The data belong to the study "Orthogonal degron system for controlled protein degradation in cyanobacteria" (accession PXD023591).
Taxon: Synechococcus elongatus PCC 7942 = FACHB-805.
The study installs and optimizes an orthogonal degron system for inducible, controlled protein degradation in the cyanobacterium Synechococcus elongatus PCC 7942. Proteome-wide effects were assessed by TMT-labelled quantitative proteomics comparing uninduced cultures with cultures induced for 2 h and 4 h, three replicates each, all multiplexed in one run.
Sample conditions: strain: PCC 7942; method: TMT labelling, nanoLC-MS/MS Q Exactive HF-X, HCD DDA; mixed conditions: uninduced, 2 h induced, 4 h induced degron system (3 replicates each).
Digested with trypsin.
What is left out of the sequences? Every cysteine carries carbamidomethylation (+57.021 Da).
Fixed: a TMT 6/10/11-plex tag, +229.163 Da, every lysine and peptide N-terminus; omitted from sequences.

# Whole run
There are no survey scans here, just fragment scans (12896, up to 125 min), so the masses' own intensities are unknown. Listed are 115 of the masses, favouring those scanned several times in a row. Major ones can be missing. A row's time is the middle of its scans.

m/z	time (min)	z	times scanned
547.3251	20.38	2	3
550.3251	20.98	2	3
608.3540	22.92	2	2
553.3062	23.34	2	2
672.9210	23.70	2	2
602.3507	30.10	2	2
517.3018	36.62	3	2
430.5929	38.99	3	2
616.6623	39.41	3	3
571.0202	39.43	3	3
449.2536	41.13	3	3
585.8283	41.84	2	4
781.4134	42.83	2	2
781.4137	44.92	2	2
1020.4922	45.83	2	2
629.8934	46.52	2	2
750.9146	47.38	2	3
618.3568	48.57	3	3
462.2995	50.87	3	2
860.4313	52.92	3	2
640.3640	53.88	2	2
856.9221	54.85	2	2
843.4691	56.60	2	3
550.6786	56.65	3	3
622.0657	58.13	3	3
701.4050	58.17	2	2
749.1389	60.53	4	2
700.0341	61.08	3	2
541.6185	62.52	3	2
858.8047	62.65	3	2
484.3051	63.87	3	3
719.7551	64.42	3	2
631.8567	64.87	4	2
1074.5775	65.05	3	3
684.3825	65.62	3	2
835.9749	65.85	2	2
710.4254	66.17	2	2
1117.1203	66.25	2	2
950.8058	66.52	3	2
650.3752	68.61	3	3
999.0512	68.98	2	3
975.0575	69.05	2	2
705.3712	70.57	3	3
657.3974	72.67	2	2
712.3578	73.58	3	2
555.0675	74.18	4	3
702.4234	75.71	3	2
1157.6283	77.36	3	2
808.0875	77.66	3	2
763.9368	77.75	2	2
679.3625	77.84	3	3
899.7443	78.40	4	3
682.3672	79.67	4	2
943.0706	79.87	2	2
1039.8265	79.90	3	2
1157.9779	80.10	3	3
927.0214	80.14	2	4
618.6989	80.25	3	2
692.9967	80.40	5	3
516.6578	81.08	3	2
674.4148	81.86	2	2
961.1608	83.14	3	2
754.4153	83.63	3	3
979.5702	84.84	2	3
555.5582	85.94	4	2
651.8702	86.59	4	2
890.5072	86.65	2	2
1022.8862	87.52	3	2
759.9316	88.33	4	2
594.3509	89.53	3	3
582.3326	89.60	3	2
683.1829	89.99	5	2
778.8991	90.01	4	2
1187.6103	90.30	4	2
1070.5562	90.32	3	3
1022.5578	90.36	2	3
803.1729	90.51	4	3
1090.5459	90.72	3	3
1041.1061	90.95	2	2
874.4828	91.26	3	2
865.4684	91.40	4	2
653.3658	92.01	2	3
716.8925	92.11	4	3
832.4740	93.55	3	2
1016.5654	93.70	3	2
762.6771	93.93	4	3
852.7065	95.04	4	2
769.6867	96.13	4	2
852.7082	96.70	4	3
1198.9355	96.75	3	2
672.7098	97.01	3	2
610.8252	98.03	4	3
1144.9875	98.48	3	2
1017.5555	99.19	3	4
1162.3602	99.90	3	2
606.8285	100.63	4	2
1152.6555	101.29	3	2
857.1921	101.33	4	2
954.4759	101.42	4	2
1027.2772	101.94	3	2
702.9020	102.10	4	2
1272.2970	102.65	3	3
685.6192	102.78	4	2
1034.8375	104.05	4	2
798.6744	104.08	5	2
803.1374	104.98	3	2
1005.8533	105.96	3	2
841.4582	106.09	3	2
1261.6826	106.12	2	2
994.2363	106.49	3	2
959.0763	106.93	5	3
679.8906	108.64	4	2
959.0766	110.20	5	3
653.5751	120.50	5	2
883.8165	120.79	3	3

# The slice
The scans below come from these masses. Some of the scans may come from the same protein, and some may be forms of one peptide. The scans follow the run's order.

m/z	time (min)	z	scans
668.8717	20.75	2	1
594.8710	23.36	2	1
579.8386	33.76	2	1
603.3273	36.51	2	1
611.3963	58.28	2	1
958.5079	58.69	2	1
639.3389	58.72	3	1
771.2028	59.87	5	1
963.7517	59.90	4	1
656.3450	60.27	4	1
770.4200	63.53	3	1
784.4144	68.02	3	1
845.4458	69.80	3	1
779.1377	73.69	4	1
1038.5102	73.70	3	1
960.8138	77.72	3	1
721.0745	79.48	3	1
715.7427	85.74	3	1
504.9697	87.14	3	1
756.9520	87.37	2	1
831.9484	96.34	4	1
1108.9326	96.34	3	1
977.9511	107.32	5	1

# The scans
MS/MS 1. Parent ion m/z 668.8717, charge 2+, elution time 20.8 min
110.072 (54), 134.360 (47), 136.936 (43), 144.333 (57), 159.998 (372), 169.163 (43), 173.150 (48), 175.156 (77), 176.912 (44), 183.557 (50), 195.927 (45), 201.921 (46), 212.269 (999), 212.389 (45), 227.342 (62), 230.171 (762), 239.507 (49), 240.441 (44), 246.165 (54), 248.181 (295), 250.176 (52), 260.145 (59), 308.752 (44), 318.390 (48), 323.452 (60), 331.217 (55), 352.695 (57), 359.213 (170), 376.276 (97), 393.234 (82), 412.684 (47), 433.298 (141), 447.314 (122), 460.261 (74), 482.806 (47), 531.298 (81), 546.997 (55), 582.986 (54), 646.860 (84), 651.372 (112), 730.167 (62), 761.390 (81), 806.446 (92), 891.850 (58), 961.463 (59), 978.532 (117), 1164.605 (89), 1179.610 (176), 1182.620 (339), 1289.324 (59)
Fragment assignments:
230.171 cleaved tag
331.217 a1
359.213 b1
376.276 y1
447.314 y2
460.261 b2
531.298 b3
761.390 b5
806.446 y5
961.463 b7
978.532 y7
First choice: ETATEEAK
Confidence in the match: 99%

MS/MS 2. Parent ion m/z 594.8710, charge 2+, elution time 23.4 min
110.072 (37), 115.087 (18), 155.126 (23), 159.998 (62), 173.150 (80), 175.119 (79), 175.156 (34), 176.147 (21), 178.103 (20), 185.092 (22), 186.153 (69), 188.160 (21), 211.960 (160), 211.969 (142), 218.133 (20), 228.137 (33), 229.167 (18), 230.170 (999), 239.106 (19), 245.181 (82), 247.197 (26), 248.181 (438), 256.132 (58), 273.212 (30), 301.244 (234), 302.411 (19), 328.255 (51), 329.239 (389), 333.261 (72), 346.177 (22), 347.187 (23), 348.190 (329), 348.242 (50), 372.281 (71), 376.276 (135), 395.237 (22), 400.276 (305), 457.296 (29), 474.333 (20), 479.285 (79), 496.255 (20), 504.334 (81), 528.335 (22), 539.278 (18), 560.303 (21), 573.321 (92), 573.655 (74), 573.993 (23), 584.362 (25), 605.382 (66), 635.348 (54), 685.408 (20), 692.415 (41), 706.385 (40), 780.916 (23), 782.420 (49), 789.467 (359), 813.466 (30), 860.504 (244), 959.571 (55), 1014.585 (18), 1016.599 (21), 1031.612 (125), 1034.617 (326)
Fragment assignments:
230.170 cleaved tag
301.244 a1
329.239 b1
372.281 a2
376.276 y1
395.237 y5^2+
400.276 b2
504.334 y2
584.362 b4
605.382 y3
685.408 b5
692.415 y4
789.467 y5
813.466 b6
860.504 y6
First choice: VAPSTQK
Confidence in the match: 99%

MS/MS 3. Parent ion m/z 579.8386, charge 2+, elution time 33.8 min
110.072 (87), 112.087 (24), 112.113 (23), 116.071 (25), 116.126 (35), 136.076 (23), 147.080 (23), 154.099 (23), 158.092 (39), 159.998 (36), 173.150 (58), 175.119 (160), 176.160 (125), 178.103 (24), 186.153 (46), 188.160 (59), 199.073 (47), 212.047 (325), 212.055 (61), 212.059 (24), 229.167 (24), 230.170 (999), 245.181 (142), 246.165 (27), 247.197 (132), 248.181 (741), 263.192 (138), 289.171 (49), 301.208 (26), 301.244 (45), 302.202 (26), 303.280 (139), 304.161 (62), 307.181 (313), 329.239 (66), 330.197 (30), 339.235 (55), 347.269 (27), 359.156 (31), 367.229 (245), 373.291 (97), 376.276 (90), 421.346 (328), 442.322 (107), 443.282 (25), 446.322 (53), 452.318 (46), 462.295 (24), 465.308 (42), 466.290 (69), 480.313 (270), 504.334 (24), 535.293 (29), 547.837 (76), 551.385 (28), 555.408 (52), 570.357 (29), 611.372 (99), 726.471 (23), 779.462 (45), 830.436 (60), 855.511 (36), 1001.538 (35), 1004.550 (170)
Fragment assignments:
112.087 Imm-R-NH3
158.092 y1-NH3
175.119 y1
230.170 cleaved tag
301.244 a1
304.161 y2
329.239 b1
442.322 b2
555.408 b3
726.471 b5
830.436 y7
855.511 b6
First choice: VILNGEER
Confidence in the match: 90%

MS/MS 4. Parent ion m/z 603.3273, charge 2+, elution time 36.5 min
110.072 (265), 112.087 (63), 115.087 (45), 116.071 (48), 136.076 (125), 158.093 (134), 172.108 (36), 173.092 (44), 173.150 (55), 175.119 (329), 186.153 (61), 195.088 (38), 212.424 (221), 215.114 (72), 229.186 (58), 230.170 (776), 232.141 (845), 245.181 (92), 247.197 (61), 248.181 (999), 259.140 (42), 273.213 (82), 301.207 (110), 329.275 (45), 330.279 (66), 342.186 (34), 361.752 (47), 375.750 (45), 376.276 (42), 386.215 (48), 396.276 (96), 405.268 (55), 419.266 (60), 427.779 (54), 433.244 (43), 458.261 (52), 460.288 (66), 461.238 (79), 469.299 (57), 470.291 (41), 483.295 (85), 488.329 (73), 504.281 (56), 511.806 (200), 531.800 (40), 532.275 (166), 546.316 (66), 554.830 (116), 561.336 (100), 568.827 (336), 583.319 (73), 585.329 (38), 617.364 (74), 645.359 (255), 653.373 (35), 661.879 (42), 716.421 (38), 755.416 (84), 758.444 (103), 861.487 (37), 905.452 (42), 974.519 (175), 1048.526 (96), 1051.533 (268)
Fragment assignments:
112.087 Imm-R-NH3
158.093 y1-NH3
175.119 y1
215.114 y2-NH3
230.170 cleaved tag
232.141 y2
273.213 a1
301.207 b1
433.244 a2
461.238 b2
504.281 a3
532.275 b3
617.364 a4
645.359 b4
758.444 b5
905.452 y8
974.519 b7
First choice: ACALITDGR
Confidence in the match: 99%

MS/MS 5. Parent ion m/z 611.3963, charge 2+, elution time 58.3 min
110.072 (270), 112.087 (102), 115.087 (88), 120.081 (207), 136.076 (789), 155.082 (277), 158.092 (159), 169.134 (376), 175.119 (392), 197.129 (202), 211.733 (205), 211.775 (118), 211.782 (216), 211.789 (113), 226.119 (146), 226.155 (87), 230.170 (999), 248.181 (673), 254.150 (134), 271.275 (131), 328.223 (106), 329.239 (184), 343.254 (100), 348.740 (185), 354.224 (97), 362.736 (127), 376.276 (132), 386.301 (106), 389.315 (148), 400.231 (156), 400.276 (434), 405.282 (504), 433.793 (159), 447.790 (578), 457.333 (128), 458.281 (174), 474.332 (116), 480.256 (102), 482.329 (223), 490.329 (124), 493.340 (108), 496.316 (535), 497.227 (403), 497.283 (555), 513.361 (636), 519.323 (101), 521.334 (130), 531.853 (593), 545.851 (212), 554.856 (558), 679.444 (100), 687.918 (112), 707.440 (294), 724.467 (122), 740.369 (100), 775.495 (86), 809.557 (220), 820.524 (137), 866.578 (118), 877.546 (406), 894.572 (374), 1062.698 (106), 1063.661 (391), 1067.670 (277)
Fragment assignments:
112.087 Imm-R-NH3
230.170 cleaved tag
254.150 int. GPV
328.223 y3
343.254 b1
354.224 b4-NH3^2+
362.736 b4^2+
447.790 b6^2+
482.329 b2-NH3
496.316 b7^2+
545.851 b8^2+
707.440 b4-NH3
724.467 b4
820.524 b5-NH3
866.578 a6
877.546 b6-NH3
894.572 b6
First choice: LRPQLGPVI
Confidence in the match: 99%
Likely co-fragmented peptide: VALVYGQMNEPPGAR, 3+, precursor 611.00. Ions: y1 175.119, y4 400.231, b2 400.276, y5 497.283, b3 513.361, y7 740.369, b5 775.495

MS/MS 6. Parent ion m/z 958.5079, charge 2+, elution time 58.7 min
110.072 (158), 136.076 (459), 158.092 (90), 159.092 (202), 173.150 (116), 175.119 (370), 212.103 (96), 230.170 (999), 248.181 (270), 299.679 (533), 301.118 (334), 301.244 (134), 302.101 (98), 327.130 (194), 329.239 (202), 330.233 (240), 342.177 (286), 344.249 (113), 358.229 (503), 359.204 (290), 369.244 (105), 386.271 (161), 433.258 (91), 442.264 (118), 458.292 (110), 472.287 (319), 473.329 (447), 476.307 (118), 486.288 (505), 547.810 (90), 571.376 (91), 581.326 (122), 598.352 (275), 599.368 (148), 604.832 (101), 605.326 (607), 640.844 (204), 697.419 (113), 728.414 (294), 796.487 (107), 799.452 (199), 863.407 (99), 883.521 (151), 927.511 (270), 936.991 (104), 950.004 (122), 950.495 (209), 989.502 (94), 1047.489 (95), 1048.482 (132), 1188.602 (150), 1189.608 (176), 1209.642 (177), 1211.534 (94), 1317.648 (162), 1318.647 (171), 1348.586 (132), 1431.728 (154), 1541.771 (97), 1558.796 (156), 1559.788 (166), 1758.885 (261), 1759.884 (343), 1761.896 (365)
Fragment assignments:
158.092 y1-NH3
159.092 Imm-W
175.119 y1
230.170 cleaved tag
330.233 a1
342.177 y3-NH3
358.229 b1
359.204 y3
458.292 a2
472.287 y4
486.288 b2
571.376 a3
599.368 b3
728.414 b4
799.452 b5
927.511 b6
989.502 y8
1188.602 y10
1189.608 y10 isotope
1317.648 y11
1318.647 y11 isotope
1541.771 y13-NH3
1558.796 y13
1559.788 y13 isotope
First choice: QQIEAQWTTELPSR
Confidence in the match: 99%

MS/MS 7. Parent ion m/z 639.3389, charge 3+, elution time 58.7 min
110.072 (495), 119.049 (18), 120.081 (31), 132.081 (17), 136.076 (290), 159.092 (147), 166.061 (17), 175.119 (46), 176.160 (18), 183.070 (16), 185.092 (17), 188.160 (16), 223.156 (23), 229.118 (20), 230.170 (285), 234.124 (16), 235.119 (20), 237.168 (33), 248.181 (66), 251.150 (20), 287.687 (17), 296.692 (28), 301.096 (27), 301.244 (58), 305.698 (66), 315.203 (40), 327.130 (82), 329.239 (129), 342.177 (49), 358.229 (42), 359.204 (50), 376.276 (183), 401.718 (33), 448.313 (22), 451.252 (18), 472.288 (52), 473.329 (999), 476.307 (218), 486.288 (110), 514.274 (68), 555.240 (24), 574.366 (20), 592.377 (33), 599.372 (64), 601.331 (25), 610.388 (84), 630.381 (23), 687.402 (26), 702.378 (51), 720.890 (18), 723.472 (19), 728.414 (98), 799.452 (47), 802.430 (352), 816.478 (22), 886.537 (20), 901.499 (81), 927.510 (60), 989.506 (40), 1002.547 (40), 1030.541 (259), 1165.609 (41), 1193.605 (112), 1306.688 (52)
The same neutral mass as scan 6, in a different charge state and at about the same time. Shared peaks include scan 6's b3, b4, b5, b6, y1, y3, y4 and y8.
Fragment assignments:
159.092 Imm-W
175.119 y1
230.170 cleaved tag
342.177 y3-NH3
358.229 b1
359.204 y3
472.288 y4
486.288 b2
599.372 b3
601.331 y5
702.378 y6
728.414 b4
799.452 b5
927.510 b6
989.506 y8
First choice: QQIEAQWTTELPSR
Confidence in the match: 99%
Likely co-fragmented peptide: VFPGGDVEYLHPK, 3+, precursor 639.36. Ions: y1 376.276, y2 473.329, b2 476.307, y3 610.388, b4 630.381, b5 687.402, y4 723.472, b6 802.430, y5 886.537, b7 901.499, b8 1030.541, b9 1193.605, b10 1306.688

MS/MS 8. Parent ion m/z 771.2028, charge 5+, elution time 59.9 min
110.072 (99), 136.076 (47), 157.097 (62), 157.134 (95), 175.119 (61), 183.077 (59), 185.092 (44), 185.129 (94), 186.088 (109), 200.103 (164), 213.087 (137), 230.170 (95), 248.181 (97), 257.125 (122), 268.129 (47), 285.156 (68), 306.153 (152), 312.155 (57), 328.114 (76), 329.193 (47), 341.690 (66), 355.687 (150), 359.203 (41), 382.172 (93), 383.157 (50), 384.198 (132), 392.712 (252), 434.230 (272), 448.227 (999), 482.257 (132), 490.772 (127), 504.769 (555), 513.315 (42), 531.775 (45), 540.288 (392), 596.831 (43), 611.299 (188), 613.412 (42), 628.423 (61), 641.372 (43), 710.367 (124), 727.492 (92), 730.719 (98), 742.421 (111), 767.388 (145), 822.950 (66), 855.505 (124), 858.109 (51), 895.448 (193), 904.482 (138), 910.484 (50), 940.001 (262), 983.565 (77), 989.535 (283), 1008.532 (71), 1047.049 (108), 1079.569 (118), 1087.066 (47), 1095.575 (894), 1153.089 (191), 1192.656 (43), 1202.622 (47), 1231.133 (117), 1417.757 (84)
Fragment assignments:
110.072 Imm-H
136.076 Imm-Y
157.097 int. VG
157.134 int. LA-CO
175.119 y1
185.092 int. DP-CO
185.129 int. LA
186.088 int. GQ
200.103 int. AQ
213.087 int. DP
230.170 cleaved tag
257.125 int. AQG
285.156 int. VGQ
306.153 b3^2+
312.155 int. VDP
328.114 int. DPD
329.193 y3
355.687 b4^2+
384.198 b5^2+
448.227 b6^2+
482.257 b2
504.769 b7^2+
513.315 y5
531.775 b8-NH3^2+
540.288 b8^2+
596.831 b9^2+
611.299 b3
641.372 y6
710.367 b4
730.719 y20^3+
742.421 y7
767.388 b5
822.950 y15^2+
855.505 y8
895.448 b6
904.482 y16^2+
940.001 y17^2+
983.565 y9
989.535 y18^2+
1008.532 b7
1047.049 y19^2+
1079.569 b8
1087.066 y20-NH3^2+
1095.575 y20^2+
1153.089 y21^2+
1192.656 b9
1202.622 y22^2+
1231.133 y23^2+
1417.757 y13
First choice: DHEVGQLAIAQGVDPDVAYARPEAHQLTQALGPR
Confidence in the match: 99%

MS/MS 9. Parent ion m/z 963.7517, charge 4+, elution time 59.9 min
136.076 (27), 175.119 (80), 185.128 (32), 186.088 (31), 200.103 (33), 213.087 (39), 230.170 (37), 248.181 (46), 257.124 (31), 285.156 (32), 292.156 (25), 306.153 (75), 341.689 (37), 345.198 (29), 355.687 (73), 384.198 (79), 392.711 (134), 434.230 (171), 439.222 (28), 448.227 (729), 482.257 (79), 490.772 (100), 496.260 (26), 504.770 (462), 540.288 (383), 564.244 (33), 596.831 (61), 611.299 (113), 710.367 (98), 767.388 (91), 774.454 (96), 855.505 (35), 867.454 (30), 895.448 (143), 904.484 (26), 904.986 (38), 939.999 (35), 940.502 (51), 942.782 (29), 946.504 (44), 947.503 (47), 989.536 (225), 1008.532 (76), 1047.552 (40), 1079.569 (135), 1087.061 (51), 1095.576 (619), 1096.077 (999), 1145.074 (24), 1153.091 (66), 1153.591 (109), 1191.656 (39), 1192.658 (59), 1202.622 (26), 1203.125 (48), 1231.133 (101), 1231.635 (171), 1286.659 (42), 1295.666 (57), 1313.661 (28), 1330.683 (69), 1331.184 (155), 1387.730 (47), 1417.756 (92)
Same neutral mass as scan 8, at another charge and at about the same time. Shared peaks include scan 8's y13, y16^2+, y17^2+, y18^2+, y20^2+, y21^2+, y22^2+ and y23^2+.
Fragment assignments:
136.076 Imm-Y
175.119 y1
185.128 int. LA
186.088 int. GQ
200.103 int. AQ
213.087 int. DP
230.170 cleaved tag
257.124 int. AQG
285.156 int. VGQ
306.153 b3^2+
345.198 b1
355.687 b4^2+
384.198 b5^2+
439.222 b6-H2O^2+
448.227 b6^2+
482.257 b2
496.260 b7-NH3^2+
504.770 b7^2+
540.288 b8^2+
596.831 b9^2+
611.299 b3
710.367 b4
767.388 b5
855.505 y8
867.454 a6
895.448 b6
904.484 y16^2+
904.986 y16^2+ isotope
939.999 y17^2+
940.502 y17^2+ isotope
989.536 y18^2+
1008.532 b7
1079.569 b8
1087.061 y20-NH3^2+
1095.576 y20^2+
1096.077 y20^2+ isotope
1153.091 y21^2+
1153.591 y21^2+ isotope
1191.656 y11
1192.658 b9
1202.622 y22^2+
1203.125 y22^2+ isotope
1231.133 y23^2+
1231.635 y23^2+ isotope
1286.659 y24-NH3^2+
1330.683 y25^2+
1331.184 b23^2+
1417.756 y13
First choice: DHEVGQLAIAQGVDPDVAYARPEAHQLTQALGPR
Confidence in the match: 99%

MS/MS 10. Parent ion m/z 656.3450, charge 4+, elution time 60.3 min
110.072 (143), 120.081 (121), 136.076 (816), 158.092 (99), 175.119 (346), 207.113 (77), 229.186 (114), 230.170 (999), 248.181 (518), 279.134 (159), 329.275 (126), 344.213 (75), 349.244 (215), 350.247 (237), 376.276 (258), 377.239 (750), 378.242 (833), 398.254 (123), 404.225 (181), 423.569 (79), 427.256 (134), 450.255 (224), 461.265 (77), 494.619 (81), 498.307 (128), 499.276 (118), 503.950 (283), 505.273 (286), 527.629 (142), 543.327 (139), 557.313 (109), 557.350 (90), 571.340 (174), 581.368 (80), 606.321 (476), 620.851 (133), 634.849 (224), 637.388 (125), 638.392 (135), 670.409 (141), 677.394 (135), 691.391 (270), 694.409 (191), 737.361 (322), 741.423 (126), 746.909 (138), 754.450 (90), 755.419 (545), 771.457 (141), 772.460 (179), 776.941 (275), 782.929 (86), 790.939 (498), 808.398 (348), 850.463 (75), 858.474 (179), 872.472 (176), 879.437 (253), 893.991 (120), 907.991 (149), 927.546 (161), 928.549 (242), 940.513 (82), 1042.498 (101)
Fragment assignments:
136.076 Imm-Y
158.092 y1-NH3
175.119 y1
230.170 cleaved tag
404.225 y4
423.569 b9^3+
461.265 b10^3+
503.950 b11^3+
505.273 y5
527.629 b12^3+
606.321 y6
634.849 b9^2+
691.391 b10^2+
737.361 y7
746.909 b11-NH3^2+
755.419 b11^2+
790.939 b12^2+
808.398 y8
872.472 b13^2+
879.437 y9
907.991 b14^2+
1042.498 y10
First choice: DRDRPISQALQAYAAMTTSAAR
Confidence in the match: 99%

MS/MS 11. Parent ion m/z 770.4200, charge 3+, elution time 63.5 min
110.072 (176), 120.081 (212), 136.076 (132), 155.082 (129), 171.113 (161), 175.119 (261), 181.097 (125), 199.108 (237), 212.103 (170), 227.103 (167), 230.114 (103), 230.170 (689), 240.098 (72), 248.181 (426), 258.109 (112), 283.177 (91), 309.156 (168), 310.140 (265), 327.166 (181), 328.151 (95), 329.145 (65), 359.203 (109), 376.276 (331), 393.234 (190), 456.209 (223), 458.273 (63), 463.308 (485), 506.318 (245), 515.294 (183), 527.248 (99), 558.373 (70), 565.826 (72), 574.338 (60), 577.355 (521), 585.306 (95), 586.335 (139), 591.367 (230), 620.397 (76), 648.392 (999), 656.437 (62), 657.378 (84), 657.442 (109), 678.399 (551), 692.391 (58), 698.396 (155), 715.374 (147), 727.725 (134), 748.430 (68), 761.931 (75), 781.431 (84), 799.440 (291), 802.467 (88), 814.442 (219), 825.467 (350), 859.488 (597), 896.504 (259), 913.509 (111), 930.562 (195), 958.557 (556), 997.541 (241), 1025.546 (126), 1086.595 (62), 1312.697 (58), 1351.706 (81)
Fragment assignments:
120.081 Imm-F
136.076 Imm-Y
155.082 int. PG
171.113 int. PT-CO
181.097 int. PT-H2O
199.108 int. PT
212.103 int. PGG
230.114 int. TQ
230.170 cleaved tag
240.098 int. QE-H2O
258.109 int. QE
309.156 int. PTQ-H2O
327.166 int. PTQ
329.145 int. QEA
376.276 y1
393.234 b1
456.209 int. PTQE
463.308 y2
506.318 b2
527.248 int. PTQEA
574.338 y3-NH3
577.355 b3
591.367 y3
620.397 a4
648.392 b4
678.399 y4
802.467 b6
825.467 y5
859.488 b7
896.504 y6
930.562 a8
958.557 b8
1025.546 y7
1351.706 y10
First choice: YLAAPGGVPTQEAFSQSK
Confidence in the match: 99%

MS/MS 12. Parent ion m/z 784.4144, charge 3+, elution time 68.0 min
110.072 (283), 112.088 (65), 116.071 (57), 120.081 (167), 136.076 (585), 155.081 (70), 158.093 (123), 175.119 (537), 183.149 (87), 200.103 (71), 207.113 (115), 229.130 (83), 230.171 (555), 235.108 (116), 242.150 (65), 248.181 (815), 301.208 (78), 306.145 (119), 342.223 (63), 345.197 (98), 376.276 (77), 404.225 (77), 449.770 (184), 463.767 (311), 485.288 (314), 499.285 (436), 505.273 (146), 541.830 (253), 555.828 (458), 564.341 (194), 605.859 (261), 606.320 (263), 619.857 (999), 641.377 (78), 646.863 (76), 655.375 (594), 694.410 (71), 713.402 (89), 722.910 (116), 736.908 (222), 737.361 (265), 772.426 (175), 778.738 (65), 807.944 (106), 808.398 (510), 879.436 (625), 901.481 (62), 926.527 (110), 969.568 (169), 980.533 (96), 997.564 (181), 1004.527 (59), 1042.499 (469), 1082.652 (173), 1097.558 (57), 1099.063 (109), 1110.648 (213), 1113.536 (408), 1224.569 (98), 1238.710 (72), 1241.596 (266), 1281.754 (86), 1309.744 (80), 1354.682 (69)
Against scan 10, the neutral mass is about 271.13 Da lighter. The peaks in common include scan 10's y1, y4, y5, y6, y7, y8, y9 and y10. Shifted by that mass, divided by the ion's charge: that scan's b9^2+ to 499.285 (b7^2+ here), b10^2+ to 555.828 (b8^2+ here), b11^2+ to 619.857 (b9^2+ here), b12^2+ to 655.375 (b10^2+ here), b13^2+ to 736.908 (b11^2+ here).
Fragment assignments:
112.088 Imm-R-NH3
136.076 Imm-Y
158.093 y1-NH3
175.119 y1
200.103 int. QA
207.113 int. AY-CO
229.130 y2-NH3
230.171 cleaved tag
235.108 int. AY
242.150 b2-H2O^2+
306.145 int. AYA
345.197 b1
404.225 y4
463.767 b6^2+
499.285 b7^2+
505.273 y5
555.828 b8^2+
606.320 y6
619.857 b9^2+
646.863 b10-NH3^2+
655.375 b10^2+
694.410 b4-NH3
736.908 b11^2+
737.361 y7
772.426 b12^2+
778.738 prec-NH3^3+
807.944 b13^2+
808.398 y8
879.436 y9
926.527 b6
969.568 a7
980.533 b7-NH3
997.564 b7
1042.499 y10
1082.652 a8
1110.648 b8
1113.536 y11
1224.569 y12-NH3
1238.710 b9
1241.596 y12
1281.754 a10
1309.744 b10
1354.682 y13
First choice: DRPISQALQAYAAMTTSAAR
Confidence in the match: 99%

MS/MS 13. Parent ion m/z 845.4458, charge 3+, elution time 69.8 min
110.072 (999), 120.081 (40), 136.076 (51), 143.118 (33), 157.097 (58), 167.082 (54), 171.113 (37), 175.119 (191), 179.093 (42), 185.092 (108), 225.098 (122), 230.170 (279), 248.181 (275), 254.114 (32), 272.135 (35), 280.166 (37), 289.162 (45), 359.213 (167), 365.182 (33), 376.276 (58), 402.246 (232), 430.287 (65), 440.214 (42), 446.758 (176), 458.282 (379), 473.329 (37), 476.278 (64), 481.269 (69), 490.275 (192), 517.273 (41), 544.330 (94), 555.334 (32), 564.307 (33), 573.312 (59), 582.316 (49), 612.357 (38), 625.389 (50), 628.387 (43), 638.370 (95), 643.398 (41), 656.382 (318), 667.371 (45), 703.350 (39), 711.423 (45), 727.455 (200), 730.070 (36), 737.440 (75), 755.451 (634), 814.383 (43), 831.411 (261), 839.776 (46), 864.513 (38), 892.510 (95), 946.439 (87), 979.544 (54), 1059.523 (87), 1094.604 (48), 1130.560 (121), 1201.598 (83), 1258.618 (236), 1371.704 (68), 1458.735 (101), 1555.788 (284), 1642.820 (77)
Fragment assignments:
110.072 Imm-H
143.118 int. LG-CO
157.097 int. SP-CO
167.082 int. SP-H2O
171.113 int. LG
175.119 y1
185.092 int. SP
225.098 int. HS
230.170 cleaved tag
272.135 y2-NH3
289.162 y2
359.213 b1
402.246 y3
430.287 a2
446.758 b6^2+
458.282 b2
481.269 b7-H2O^2+
490.275 b7^2+
517.273 y4
555.334 b3
573.312 b9-H2O^2+
582.316 b9^2+
628.387 a4
638.370 b4-H2O
656.382 b4
667.371 b11^2+
703.350 y5
727.455 a5
737.440 b5-H2O
755.451 b5
814.383 y6-NH3
831.411 y6
839.776 prec-NH3^3+
864.513 a6
892.510 b6
946.439 y7
979.544 b7
1059.523 y8
1130.560 y9
1201.598 y10
1258.618 y11
1371.704 y12
1458.735 y13
1555.788 y14
1642.820 y15
First choice: EVPTVHSPSLGAALDQWDINR
Confidence in the match: 99%

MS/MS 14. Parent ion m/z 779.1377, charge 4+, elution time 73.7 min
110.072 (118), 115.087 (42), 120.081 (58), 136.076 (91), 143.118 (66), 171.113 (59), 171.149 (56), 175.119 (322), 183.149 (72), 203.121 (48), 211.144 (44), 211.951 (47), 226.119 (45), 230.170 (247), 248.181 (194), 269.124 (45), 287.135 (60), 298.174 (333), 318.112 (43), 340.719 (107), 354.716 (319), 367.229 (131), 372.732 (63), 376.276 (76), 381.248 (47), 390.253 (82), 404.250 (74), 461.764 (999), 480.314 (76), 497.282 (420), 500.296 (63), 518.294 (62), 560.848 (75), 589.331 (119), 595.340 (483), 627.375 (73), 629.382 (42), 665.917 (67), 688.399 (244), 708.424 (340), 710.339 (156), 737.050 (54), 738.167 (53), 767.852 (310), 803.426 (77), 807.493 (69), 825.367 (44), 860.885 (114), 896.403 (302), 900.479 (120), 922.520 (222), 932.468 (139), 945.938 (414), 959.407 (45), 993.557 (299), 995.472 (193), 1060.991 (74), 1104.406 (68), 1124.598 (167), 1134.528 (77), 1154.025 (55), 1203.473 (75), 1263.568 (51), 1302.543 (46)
Fragment assignments:
110.072 Imm-H
143.118 int. VA-CO
171.113 int. VA
175.119 y1
230.170 cleaved tag
287.135 y2-NH3
298.174 b3^2+
318.112 int. DAM
354.716 b4^2+
367.229 b1
404.250 b5^2+
461.764 b6^2+
480.314 b2
497.282 b7^2+
518.294 y4
589.331 y5
595.340 b3
688.399 y6
708.424 b4
710.339 y12^2+
767.852 y13^2+
803.426 y7
807.493 b5
825.367 y14^2+
860.885 y15^2+
896.403 y16^2+
922.520 b6
932.468 y8
945.938 y17^2+
993.557 b7
995.472 y18^2+
1060.991 y19^2+
1124.598 b8
1134.528 y10
1154.025 y21^2+
1263.568 y11
First choice: HLDLVDAMVVAADDRESDEDVATIER
Confidence in the match: 99%

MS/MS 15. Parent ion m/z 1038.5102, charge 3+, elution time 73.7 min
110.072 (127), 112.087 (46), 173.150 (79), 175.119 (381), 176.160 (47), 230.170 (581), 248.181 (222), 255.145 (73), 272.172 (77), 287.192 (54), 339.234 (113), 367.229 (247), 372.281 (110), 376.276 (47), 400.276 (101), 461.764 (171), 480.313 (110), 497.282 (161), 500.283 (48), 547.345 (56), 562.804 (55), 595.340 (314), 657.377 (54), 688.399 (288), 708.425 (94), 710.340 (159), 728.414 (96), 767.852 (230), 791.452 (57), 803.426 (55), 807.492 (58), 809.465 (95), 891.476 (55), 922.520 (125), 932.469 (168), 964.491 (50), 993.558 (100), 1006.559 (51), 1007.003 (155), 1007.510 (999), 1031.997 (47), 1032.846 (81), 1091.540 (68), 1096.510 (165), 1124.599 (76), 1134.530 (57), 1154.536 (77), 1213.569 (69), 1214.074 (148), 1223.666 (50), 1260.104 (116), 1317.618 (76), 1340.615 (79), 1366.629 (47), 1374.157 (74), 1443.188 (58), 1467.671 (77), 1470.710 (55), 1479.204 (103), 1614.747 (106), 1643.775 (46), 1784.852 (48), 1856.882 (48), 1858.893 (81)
The same neutral mass as scan 14, in a different charge state and at about the same time. The peaks in common include that scan's b8, y1, y6, y7, y8, y10, y12^2+ and y13^2+.
Fragment assignments:
110.072 Imm-H
112.087 Imm-R-NH3
175.119 y1
230.170 cleaved tag
339.234 a1
367.229 b1
461.764 b6^2+
480.313 b2
497.282 b7^2+
500.283 y4-H2O
562.804 b8^2+
595.340 b3
688.399 y6
708.425 b4
710.340 y12^2+
767.852 y13^2+
803.426 y7
807.492 b5
922.520 b6
932.469 y8
993.558 b7
1032.846 prec-NH3^3+
1091.540 b18^2+
1096.510 y20^2+
1124.599 b8
1134.530 y10
1213.569 b20^2+
1214.074 b20^2+ isotope
1223.666 b9
1260.104 y23^2+
1317.618 y24^2+
1374.157 y25^2+
First choice: HLDLVDAMVVAADDRESDEDVATIER
Confidence in the match: 99%

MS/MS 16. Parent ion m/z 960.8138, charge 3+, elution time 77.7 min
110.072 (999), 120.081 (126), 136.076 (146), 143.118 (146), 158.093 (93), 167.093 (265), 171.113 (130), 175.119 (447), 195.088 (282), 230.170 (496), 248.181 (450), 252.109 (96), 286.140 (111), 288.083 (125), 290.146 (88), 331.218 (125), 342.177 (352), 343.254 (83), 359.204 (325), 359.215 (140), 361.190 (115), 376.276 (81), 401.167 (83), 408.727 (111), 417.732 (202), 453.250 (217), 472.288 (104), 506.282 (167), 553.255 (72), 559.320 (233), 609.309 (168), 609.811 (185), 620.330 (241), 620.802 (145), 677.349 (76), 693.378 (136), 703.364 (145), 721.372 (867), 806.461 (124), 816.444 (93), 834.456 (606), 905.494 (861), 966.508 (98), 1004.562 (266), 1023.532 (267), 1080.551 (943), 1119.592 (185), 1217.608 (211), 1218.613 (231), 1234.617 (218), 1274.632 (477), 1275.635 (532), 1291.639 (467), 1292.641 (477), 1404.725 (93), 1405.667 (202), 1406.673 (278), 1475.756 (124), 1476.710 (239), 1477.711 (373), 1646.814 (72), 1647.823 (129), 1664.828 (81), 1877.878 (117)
Fragment assignments:
110.072 Imm-H
120.081 Imm-F
136.076 Imm-Y
143.118 int. AV-CO
158.093 y1-NH3
167.093 int. GH-CO
171.113 int. AV
175.119 y1
195.088 int. GH
230.170 cleaved tag
252.109 int. GHG
286.140 int. AVD
288.083 int. DDG
331.218 a1
342.177 y3-NH3
359.204 y3
359.215 b1
401.167 int. AVDD
472.288 y4
506.282 b2
559.320 y5
609.309 y11^2+
609.811 y11^2+ isotope
620.330 b3
693.378 a4
703.364 b4-H2O
721.372 b4
806.461 a5
816.444 b5-H2O
834.456 b5
905.494 b6
966.508 y8
1004.562 b7
1023.532 y9
1080.551 y10
1119.592 b8
1217.608 y11
1218.613 y11 isotope
1234.617 b9
1274.632 y12
1275.635 y12 isotope
1291.639 b10
1292.641 b10 isotope
1404.725 b11
1405.667 y13
1406.673 y13 isotope
1475.756 b12
1476.710 y14
1477.711 y14 isotope
1646.814 y16
1647.823 y16 isotope
First choice: EFNTIAVDDGIAMGHGGMLYSLPSR
Confidence in the match: 99%

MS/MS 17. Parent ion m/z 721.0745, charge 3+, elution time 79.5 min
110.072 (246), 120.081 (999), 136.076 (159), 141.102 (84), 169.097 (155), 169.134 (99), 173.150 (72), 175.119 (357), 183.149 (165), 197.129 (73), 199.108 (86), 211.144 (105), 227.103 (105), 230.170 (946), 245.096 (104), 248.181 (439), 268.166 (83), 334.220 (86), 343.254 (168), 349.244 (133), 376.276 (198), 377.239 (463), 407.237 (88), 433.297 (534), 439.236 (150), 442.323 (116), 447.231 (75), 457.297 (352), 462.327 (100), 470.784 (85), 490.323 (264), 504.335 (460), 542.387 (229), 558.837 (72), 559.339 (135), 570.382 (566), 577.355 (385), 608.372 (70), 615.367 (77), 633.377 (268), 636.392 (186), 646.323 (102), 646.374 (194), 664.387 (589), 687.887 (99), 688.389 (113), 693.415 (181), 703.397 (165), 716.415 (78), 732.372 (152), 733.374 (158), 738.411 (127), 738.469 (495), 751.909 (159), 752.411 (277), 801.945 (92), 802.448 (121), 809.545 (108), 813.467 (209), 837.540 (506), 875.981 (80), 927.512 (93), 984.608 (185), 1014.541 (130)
Fragment assignments:
120.081 Imm-F
230.170 cleaved tag
268.166 int. PAV
343.254 b1
376.276 y1
407.237 y6-CH4SO^2+
433.297 y2
439.236 y6^2+
457.297 b2
504.335 y3
542.387 a3
570.382 b3
615.367 y4-H2O
633.377 y4
716.415 y5-CH4SO
738.469 b5
809.545 a6
813.467 y6-CH4SO
837.540 b6
927.512 y8-CH4SO
984.608 b7
1014.541 y9-CH4SO
First choice: LNIPAVFVSGGPM(ox)EAGK
Confidence in the match: 99%

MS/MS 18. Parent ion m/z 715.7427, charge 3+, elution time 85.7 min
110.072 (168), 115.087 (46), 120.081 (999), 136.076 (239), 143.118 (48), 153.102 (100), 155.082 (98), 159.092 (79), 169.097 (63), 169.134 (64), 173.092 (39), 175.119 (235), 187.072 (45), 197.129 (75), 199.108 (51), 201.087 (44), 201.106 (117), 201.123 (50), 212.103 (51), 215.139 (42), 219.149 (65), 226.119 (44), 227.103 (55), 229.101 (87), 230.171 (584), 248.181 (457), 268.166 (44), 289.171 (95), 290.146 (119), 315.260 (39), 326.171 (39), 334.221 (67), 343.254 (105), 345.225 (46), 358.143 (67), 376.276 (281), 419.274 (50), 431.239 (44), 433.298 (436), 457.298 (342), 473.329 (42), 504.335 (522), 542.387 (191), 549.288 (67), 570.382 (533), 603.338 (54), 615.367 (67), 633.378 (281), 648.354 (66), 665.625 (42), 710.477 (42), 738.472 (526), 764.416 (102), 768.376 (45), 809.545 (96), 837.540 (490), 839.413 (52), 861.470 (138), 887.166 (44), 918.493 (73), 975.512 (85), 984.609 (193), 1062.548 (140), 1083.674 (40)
Relative to scan 17, the neutral mass is about 16.00 Da lighter. The peaks in common include scan 17's b3, b5, b6, b7, y1, y2, y3 and y4. Shifted by that mass, divided by the ion's charge: that scan's y6^2+ to 431.239.
Fragment assignments:
120.081 Imm-F
155.082 int. GP
169.097 int. PA
173.092 int. EA-CO
201.087 int. EA
201.106 int. PM-CO
212.103 int. GGP
229.101 int. PM
230.171 cleaved tag
268.166 int. PAV
315.260 a1
343.254 b1
358.143 int. PME
376.276 y1
431.239 y6^2+
433.298 y2
457.298 b2
504.335 y3
542.387 a3
570.382 b3
615.367 y4-H2O
633.378 y4
710.477 a5
738.472 b5
764.416 y5
809.545 a6
837.540 b6
861.470 y6
918.493 y7
975.512 y8
984.609 b7
1062.548 y9
1083.674 b8
First choice: LNIPAVFVSGGPMEAGK
Confidence in the match: 99%

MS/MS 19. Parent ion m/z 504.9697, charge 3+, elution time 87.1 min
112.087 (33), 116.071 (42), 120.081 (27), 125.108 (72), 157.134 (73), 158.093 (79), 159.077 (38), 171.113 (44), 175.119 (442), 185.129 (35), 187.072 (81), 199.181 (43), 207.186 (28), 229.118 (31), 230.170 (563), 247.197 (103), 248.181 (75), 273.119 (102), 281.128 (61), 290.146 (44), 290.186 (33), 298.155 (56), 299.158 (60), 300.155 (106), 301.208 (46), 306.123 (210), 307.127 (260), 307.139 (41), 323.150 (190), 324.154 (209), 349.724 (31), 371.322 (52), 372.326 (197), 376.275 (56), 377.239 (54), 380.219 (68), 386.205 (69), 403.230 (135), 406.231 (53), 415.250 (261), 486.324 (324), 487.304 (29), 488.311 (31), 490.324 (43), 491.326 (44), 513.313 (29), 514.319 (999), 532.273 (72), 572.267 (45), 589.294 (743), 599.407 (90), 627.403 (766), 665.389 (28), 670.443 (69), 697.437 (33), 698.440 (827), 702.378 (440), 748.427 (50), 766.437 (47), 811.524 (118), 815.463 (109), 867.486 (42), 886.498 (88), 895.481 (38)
Fragment assignments:
112.087 Imm-R-NH3
157.134 int. IA-CO
158.093 y1-NH3
159.077 int. GE-CO
171.113 int. LG
175.119 y1
185.129 int. IA
187.072 int. GE
229.118 int. LD
230.170 cleaved tag
273.119 y2-NH3
290.146 y2
300.155 int. LGE
301.208 b1
386.205 y3-NH3
403.230 y3
415.250 b3
486.324 a4
514.319 b4
532.273 y4
572.267 y5-NH3
589.294 y5
599.407 a5
627.403 b5
670.443 a6
698.440 b6
702.378 y6
811.524 b7
815.463 y7
886.498 y8
First choice: AGGVIAILGELDR
Confidence in the match: 99%

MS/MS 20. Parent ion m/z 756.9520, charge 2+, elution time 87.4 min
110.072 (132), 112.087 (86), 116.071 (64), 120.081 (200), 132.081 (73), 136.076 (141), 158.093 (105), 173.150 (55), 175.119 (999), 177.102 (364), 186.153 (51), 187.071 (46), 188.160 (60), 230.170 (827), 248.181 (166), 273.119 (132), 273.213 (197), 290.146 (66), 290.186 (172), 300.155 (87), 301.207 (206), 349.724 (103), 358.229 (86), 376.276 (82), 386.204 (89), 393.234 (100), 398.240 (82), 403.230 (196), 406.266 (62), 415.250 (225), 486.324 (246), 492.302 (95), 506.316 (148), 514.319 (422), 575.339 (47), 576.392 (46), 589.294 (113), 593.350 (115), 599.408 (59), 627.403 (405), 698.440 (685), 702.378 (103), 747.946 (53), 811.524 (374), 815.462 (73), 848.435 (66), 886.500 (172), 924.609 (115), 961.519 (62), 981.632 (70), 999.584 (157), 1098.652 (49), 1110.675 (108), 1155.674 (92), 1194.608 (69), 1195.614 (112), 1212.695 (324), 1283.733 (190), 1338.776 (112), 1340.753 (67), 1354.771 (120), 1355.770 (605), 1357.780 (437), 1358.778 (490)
Same neutral mass as scan 19, in a different charge state and at about the same time. Recurring here: scan 19's b7, y1, y2, y3, y5, y6, y7 and y8.
Fragment assignments:
112.087 Imm-R-NH3
158.093 y1-NH3
175.119 y1
187.071 int. GE
230.170 cleaved tag
273.119 y2-NH3
273.213 a1
290.146 y2
300.155 int. LGE
301.207 b1
358.229 b2
386.204 y3-NH3
403.230 y3
415.250 b3
486.324 a4
514.319 b4
589.294 y5
599.408 a5
627.403 b5
698.440 b6
702.378 y6
747.946 prec-H2O^2+
811.524 b7
815.462 y7
886.500 y8
924.609 b8
981.632 b9
999.584 y9
1098.652 y10
1110.675 b10
1155.674 y11
1212.695 y12
1338.776 b12
First choice: AGGVIAILGELDR
Confidence in the match: 99%

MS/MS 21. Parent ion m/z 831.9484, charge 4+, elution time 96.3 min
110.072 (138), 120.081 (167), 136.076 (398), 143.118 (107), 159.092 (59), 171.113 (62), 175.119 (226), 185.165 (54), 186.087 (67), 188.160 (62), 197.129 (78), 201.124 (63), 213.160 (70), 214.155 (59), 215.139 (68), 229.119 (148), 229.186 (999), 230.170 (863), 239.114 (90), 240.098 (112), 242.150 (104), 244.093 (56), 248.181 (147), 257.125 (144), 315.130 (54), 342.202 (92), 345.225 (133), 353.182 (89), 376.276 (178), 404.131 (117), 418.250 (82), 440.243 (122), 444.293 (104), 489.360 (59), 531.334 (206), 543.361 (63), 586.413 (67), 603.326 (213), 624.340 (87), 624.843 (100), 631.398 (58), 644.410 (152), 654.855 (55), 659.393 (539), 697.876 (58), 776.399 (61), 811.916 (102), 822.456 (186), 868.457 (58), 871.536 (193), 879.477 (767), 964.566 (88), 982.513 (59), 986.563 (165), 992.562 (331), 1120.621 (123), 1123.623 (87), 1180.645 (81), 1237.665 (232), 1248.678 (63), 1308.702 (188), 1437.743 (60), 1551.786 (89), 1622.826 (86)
Fragment assignments:
110.072 Imm-H
136.076 Imm-Y
143.118 int. GI-CO
171.113 int. GI
175.119 y1
185.165 int. LV-CO
186.087 int. AN
197.129 int. IT-H2O
201.124 int. SL
213.160 int. LV
214.155 int. LQ-CO
215.139 int. IT
229.119 int. VE
230.170 cleaved tag
242.150 int. LQ
244.093 int. NE
257.125 int. QQ
315.130 int. ANE
342.202 int. LVE
345.225 y3
418.250 b2
444.293 y4
531.334 b3
543.361 y5
631.398 a4
644.410 y6
654.855 y13^2+
659.393 b4
776.399 y15^2+
811.916 y16^2+
822.456 b5
868.457 y17^2+
871.536 y8
879.477 b6
964.566 a7
982.513 y19^2+
986.563 y9
992.562 b7
1120.621 b8
1123.623 y10
1180.645 y11
1237.665 y12
1248.678 b9
1308.702 y13
1437.743 y14
1551.786 y15
1622.826 y16
First choice: TSLQYGIQQLVEIANEAGGHDNITVVAVR
Confidence in the match: 99%

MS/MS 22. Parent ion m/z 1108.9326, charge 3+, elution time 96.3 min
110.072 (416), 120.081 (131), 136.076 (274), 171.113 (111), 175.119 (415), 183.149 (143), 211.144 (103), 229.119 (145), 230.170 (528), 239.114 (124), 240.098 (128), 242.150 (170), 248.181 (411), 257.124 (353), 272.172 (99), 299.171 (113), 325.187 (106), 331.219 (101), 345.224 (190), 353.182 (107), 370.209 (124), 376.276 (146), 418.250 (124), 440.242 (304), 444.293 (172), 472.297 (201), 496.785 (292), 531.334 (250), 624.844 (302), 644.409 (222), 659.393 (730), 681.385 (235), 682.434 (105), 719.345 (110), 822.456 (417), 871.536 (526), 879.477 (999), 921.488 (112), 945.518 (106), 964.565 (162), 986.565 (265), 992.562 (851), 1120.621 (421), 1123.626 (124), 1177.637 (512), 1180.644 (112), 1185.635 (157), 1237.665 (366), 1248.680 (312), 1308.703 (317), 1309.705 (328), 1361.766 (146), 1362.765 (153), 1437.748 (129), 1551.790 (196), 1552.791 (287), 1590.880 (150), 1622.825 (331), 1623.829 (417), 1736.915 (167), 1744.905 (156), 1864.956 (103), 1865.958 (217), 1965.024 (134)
Same neutral mass as scan 21, at another charge and at about the same time. The peaks in common include scan 21's y9, y10, y11, y12, y13, y14, y15 and y16.
Fragment assignments:
110.072 Imm-H
136.076 Imm-Y
171.113 int. GI
175.119 y1
229.119 int. VE
230.170 cleaved tag
242.150 int. LQ
257.124 int. QQ
299.171 int. GIQ
331.219 b1
345.224 y3
370.209 int. IQQ
418.250 b2
444.293 y4
531.334 b3
644.409 y6
659.393 b4
822.456 b5
871.536 y8
879.477 b6
964.565 a7
986.565 y9
992.562 b7
1120.621 b8
1123.626 y10
1180.644 y11
1237.665 y12
1248.680 b9
1308.703 y13
1309.705 y13 isotope
1361.766 b10
1362.765 b10 isotope
1437.748 y14
1551.790 y15
1552.791 y15 isotope
1622.825 y16
1623.829 y16 isotope
1864.956 y18
1865.958 y18 isotope
First choice: TSLQYGIQQLVEIANEAGGHDNITVVAVR
Confidence in the match: 99%

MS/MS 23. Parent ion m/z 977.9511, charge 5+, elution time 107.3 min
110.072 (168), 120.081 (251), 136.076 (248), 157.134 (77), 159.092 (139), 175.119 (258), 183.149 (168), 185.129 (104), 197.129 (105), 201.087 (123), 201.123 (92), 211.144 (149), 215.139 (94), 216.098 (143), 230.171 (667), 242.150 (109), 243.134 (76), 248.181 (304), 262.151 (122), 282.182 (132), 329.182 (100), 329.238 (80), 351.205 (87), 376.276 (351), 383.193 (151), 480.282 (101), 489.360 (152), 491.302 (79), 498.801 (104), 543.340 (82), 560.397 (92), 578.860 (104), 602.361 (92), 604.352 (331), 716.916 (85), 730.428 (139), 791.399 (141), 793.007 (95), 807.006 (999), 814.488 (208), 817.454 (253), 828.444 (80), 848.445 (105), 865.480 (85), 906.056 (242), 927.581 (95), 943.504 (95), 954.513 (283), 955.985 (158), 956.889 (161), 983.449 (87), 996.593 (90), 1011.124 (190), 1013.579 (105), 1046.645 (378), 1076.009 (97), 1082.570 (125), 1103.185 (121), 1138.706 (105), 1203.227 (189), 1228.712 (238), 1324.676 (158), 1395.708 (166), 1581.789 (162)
Fragment assignments:
110.072 Imm-H
157.134 int. IA-CO
159.092 Imm-W
175.119 y1
183.149 int. PL-CO
185.129 int. IA
201.087 int. AE
201.123 int. LS
211.144 int. PL
215.139 int. EI-CO
216.098 int. SQ
230.171 cleaved tag
242.150 int. LQ
243.134 int. EI
262.151 y2
282.182 int. PIA
329.182 int. SLQ
480.282 int. PTPIA
602.361 y6
604.352 b4
730.428 y8
791.399 y15^2+
807.006 b11^2+
814.488 b6
817.454 y9
906.056 b13^2+
927.581 b7
954.513 y10
996.593 b8-H2O
1011.124 b15^2+
1046.645 b16^2+
1082.570 y11
1103.185 b17^2+
1138.706 b18^2+
1203.227 b19^2+
1324.676 y13
1395.708 y14
1581.789 y15
First choice: TTATPLLSLQKPTPIALAEIEESLSQLWANQQHSGAGALVSR
Confidence in the match: 90%

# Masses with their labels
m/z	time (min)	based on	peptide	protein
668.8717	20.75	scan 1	ETATEEAK	ilvD
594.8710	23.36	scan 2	VAPSTQK	ilvD
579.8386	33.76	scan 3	VILNGEER	ilvD
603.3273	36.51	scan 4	ACALITDGR	ilvD
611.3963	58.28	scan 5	LRPQLGPVI	Protein serine/threonine phosphatase (Q31N24)
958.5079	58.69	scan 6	QQIEAQWTTELPSR	Protein serine/threonine phosphatase (Q31N24)
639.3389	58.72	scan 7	QQIEAQWTTELPSR	Protein serine/threonine phosphatase (Q31N24)
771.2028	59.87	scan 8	DHEVGQLAIAQGVDPDVAYARPEAHQLTQALGPR	Protein serine/threonine phosphatase (Q31N24)
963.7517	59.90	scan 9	DHEVGQLAIAQGVDPDVAYARPEAHQLTQALGPR	Protein serine/threonine phosphatase (Q31N24)
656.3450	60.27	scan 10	DRDRPISQALQAYAAMTTSAAR	ilvD
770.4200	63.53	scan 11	YLAAPGGVPTQEAFSQSK	ilvD
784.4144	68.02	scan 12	DRPISQALQAYAAMTTSAAR	ilvD
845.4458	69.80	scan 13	EVPTVHSPSLGAALDQWDINR	ilvD
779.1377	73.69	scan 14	HLDLVDAMVVAADDRESDEDVATIER	ilvD
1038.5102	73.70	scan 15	HLDLVDAMVVAADDRESDEDVATIER	ilvD
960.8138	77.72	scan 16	EFNTIAVDDGIAMGHGGMLYSLPSR	ilvD
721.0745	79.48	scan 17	LNIPAVFVSGGPM(ox)EAGK	ilvD
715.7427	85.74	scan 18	LNIPAVFVSGGPMEAGK	ilvD
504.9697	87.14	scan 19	AGGVIAILGELDR	ilvD
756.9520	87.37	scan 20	AGGVIAILGELDR	ilvD
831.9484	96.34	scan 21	TSLQYGIQQLVEIANEAGGHDNITVVAVR	Protein serine/threonine phosphatase (Q31N24)
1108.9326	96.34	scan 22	TSLQYGIQQLVEIANEAGGHDNITVVAVR	Protein serine/threonine phosphatase (Q31N24)
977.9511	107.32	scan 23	TTATPLLSLQKPTPIALAEIEESLSQLWANQQHSGAGALVSR	-

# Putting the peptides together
- Scans 1, 2, 3, 4, 10, 11, 12, 13, 14, 15, 16, 17, 18, 19 and 20: 12 peptides of Dihydroxy-acid dehydratase (ilvD, Q31QL1). These scans cover residues 73-97, 136-186, 314-320, 329-341, 348-376, 379-396, 508-516 and 585-606 of its 619 residues.
- Scans 5, 6, 7, 8, 9, 21 and 22: 4 peptides of Protein serine/threonine phosphatase (Synpcc7942_1515, Q31N24). These scans cover residues 97-110, 178-211, 260-288 and 291-299 of its 299 residues.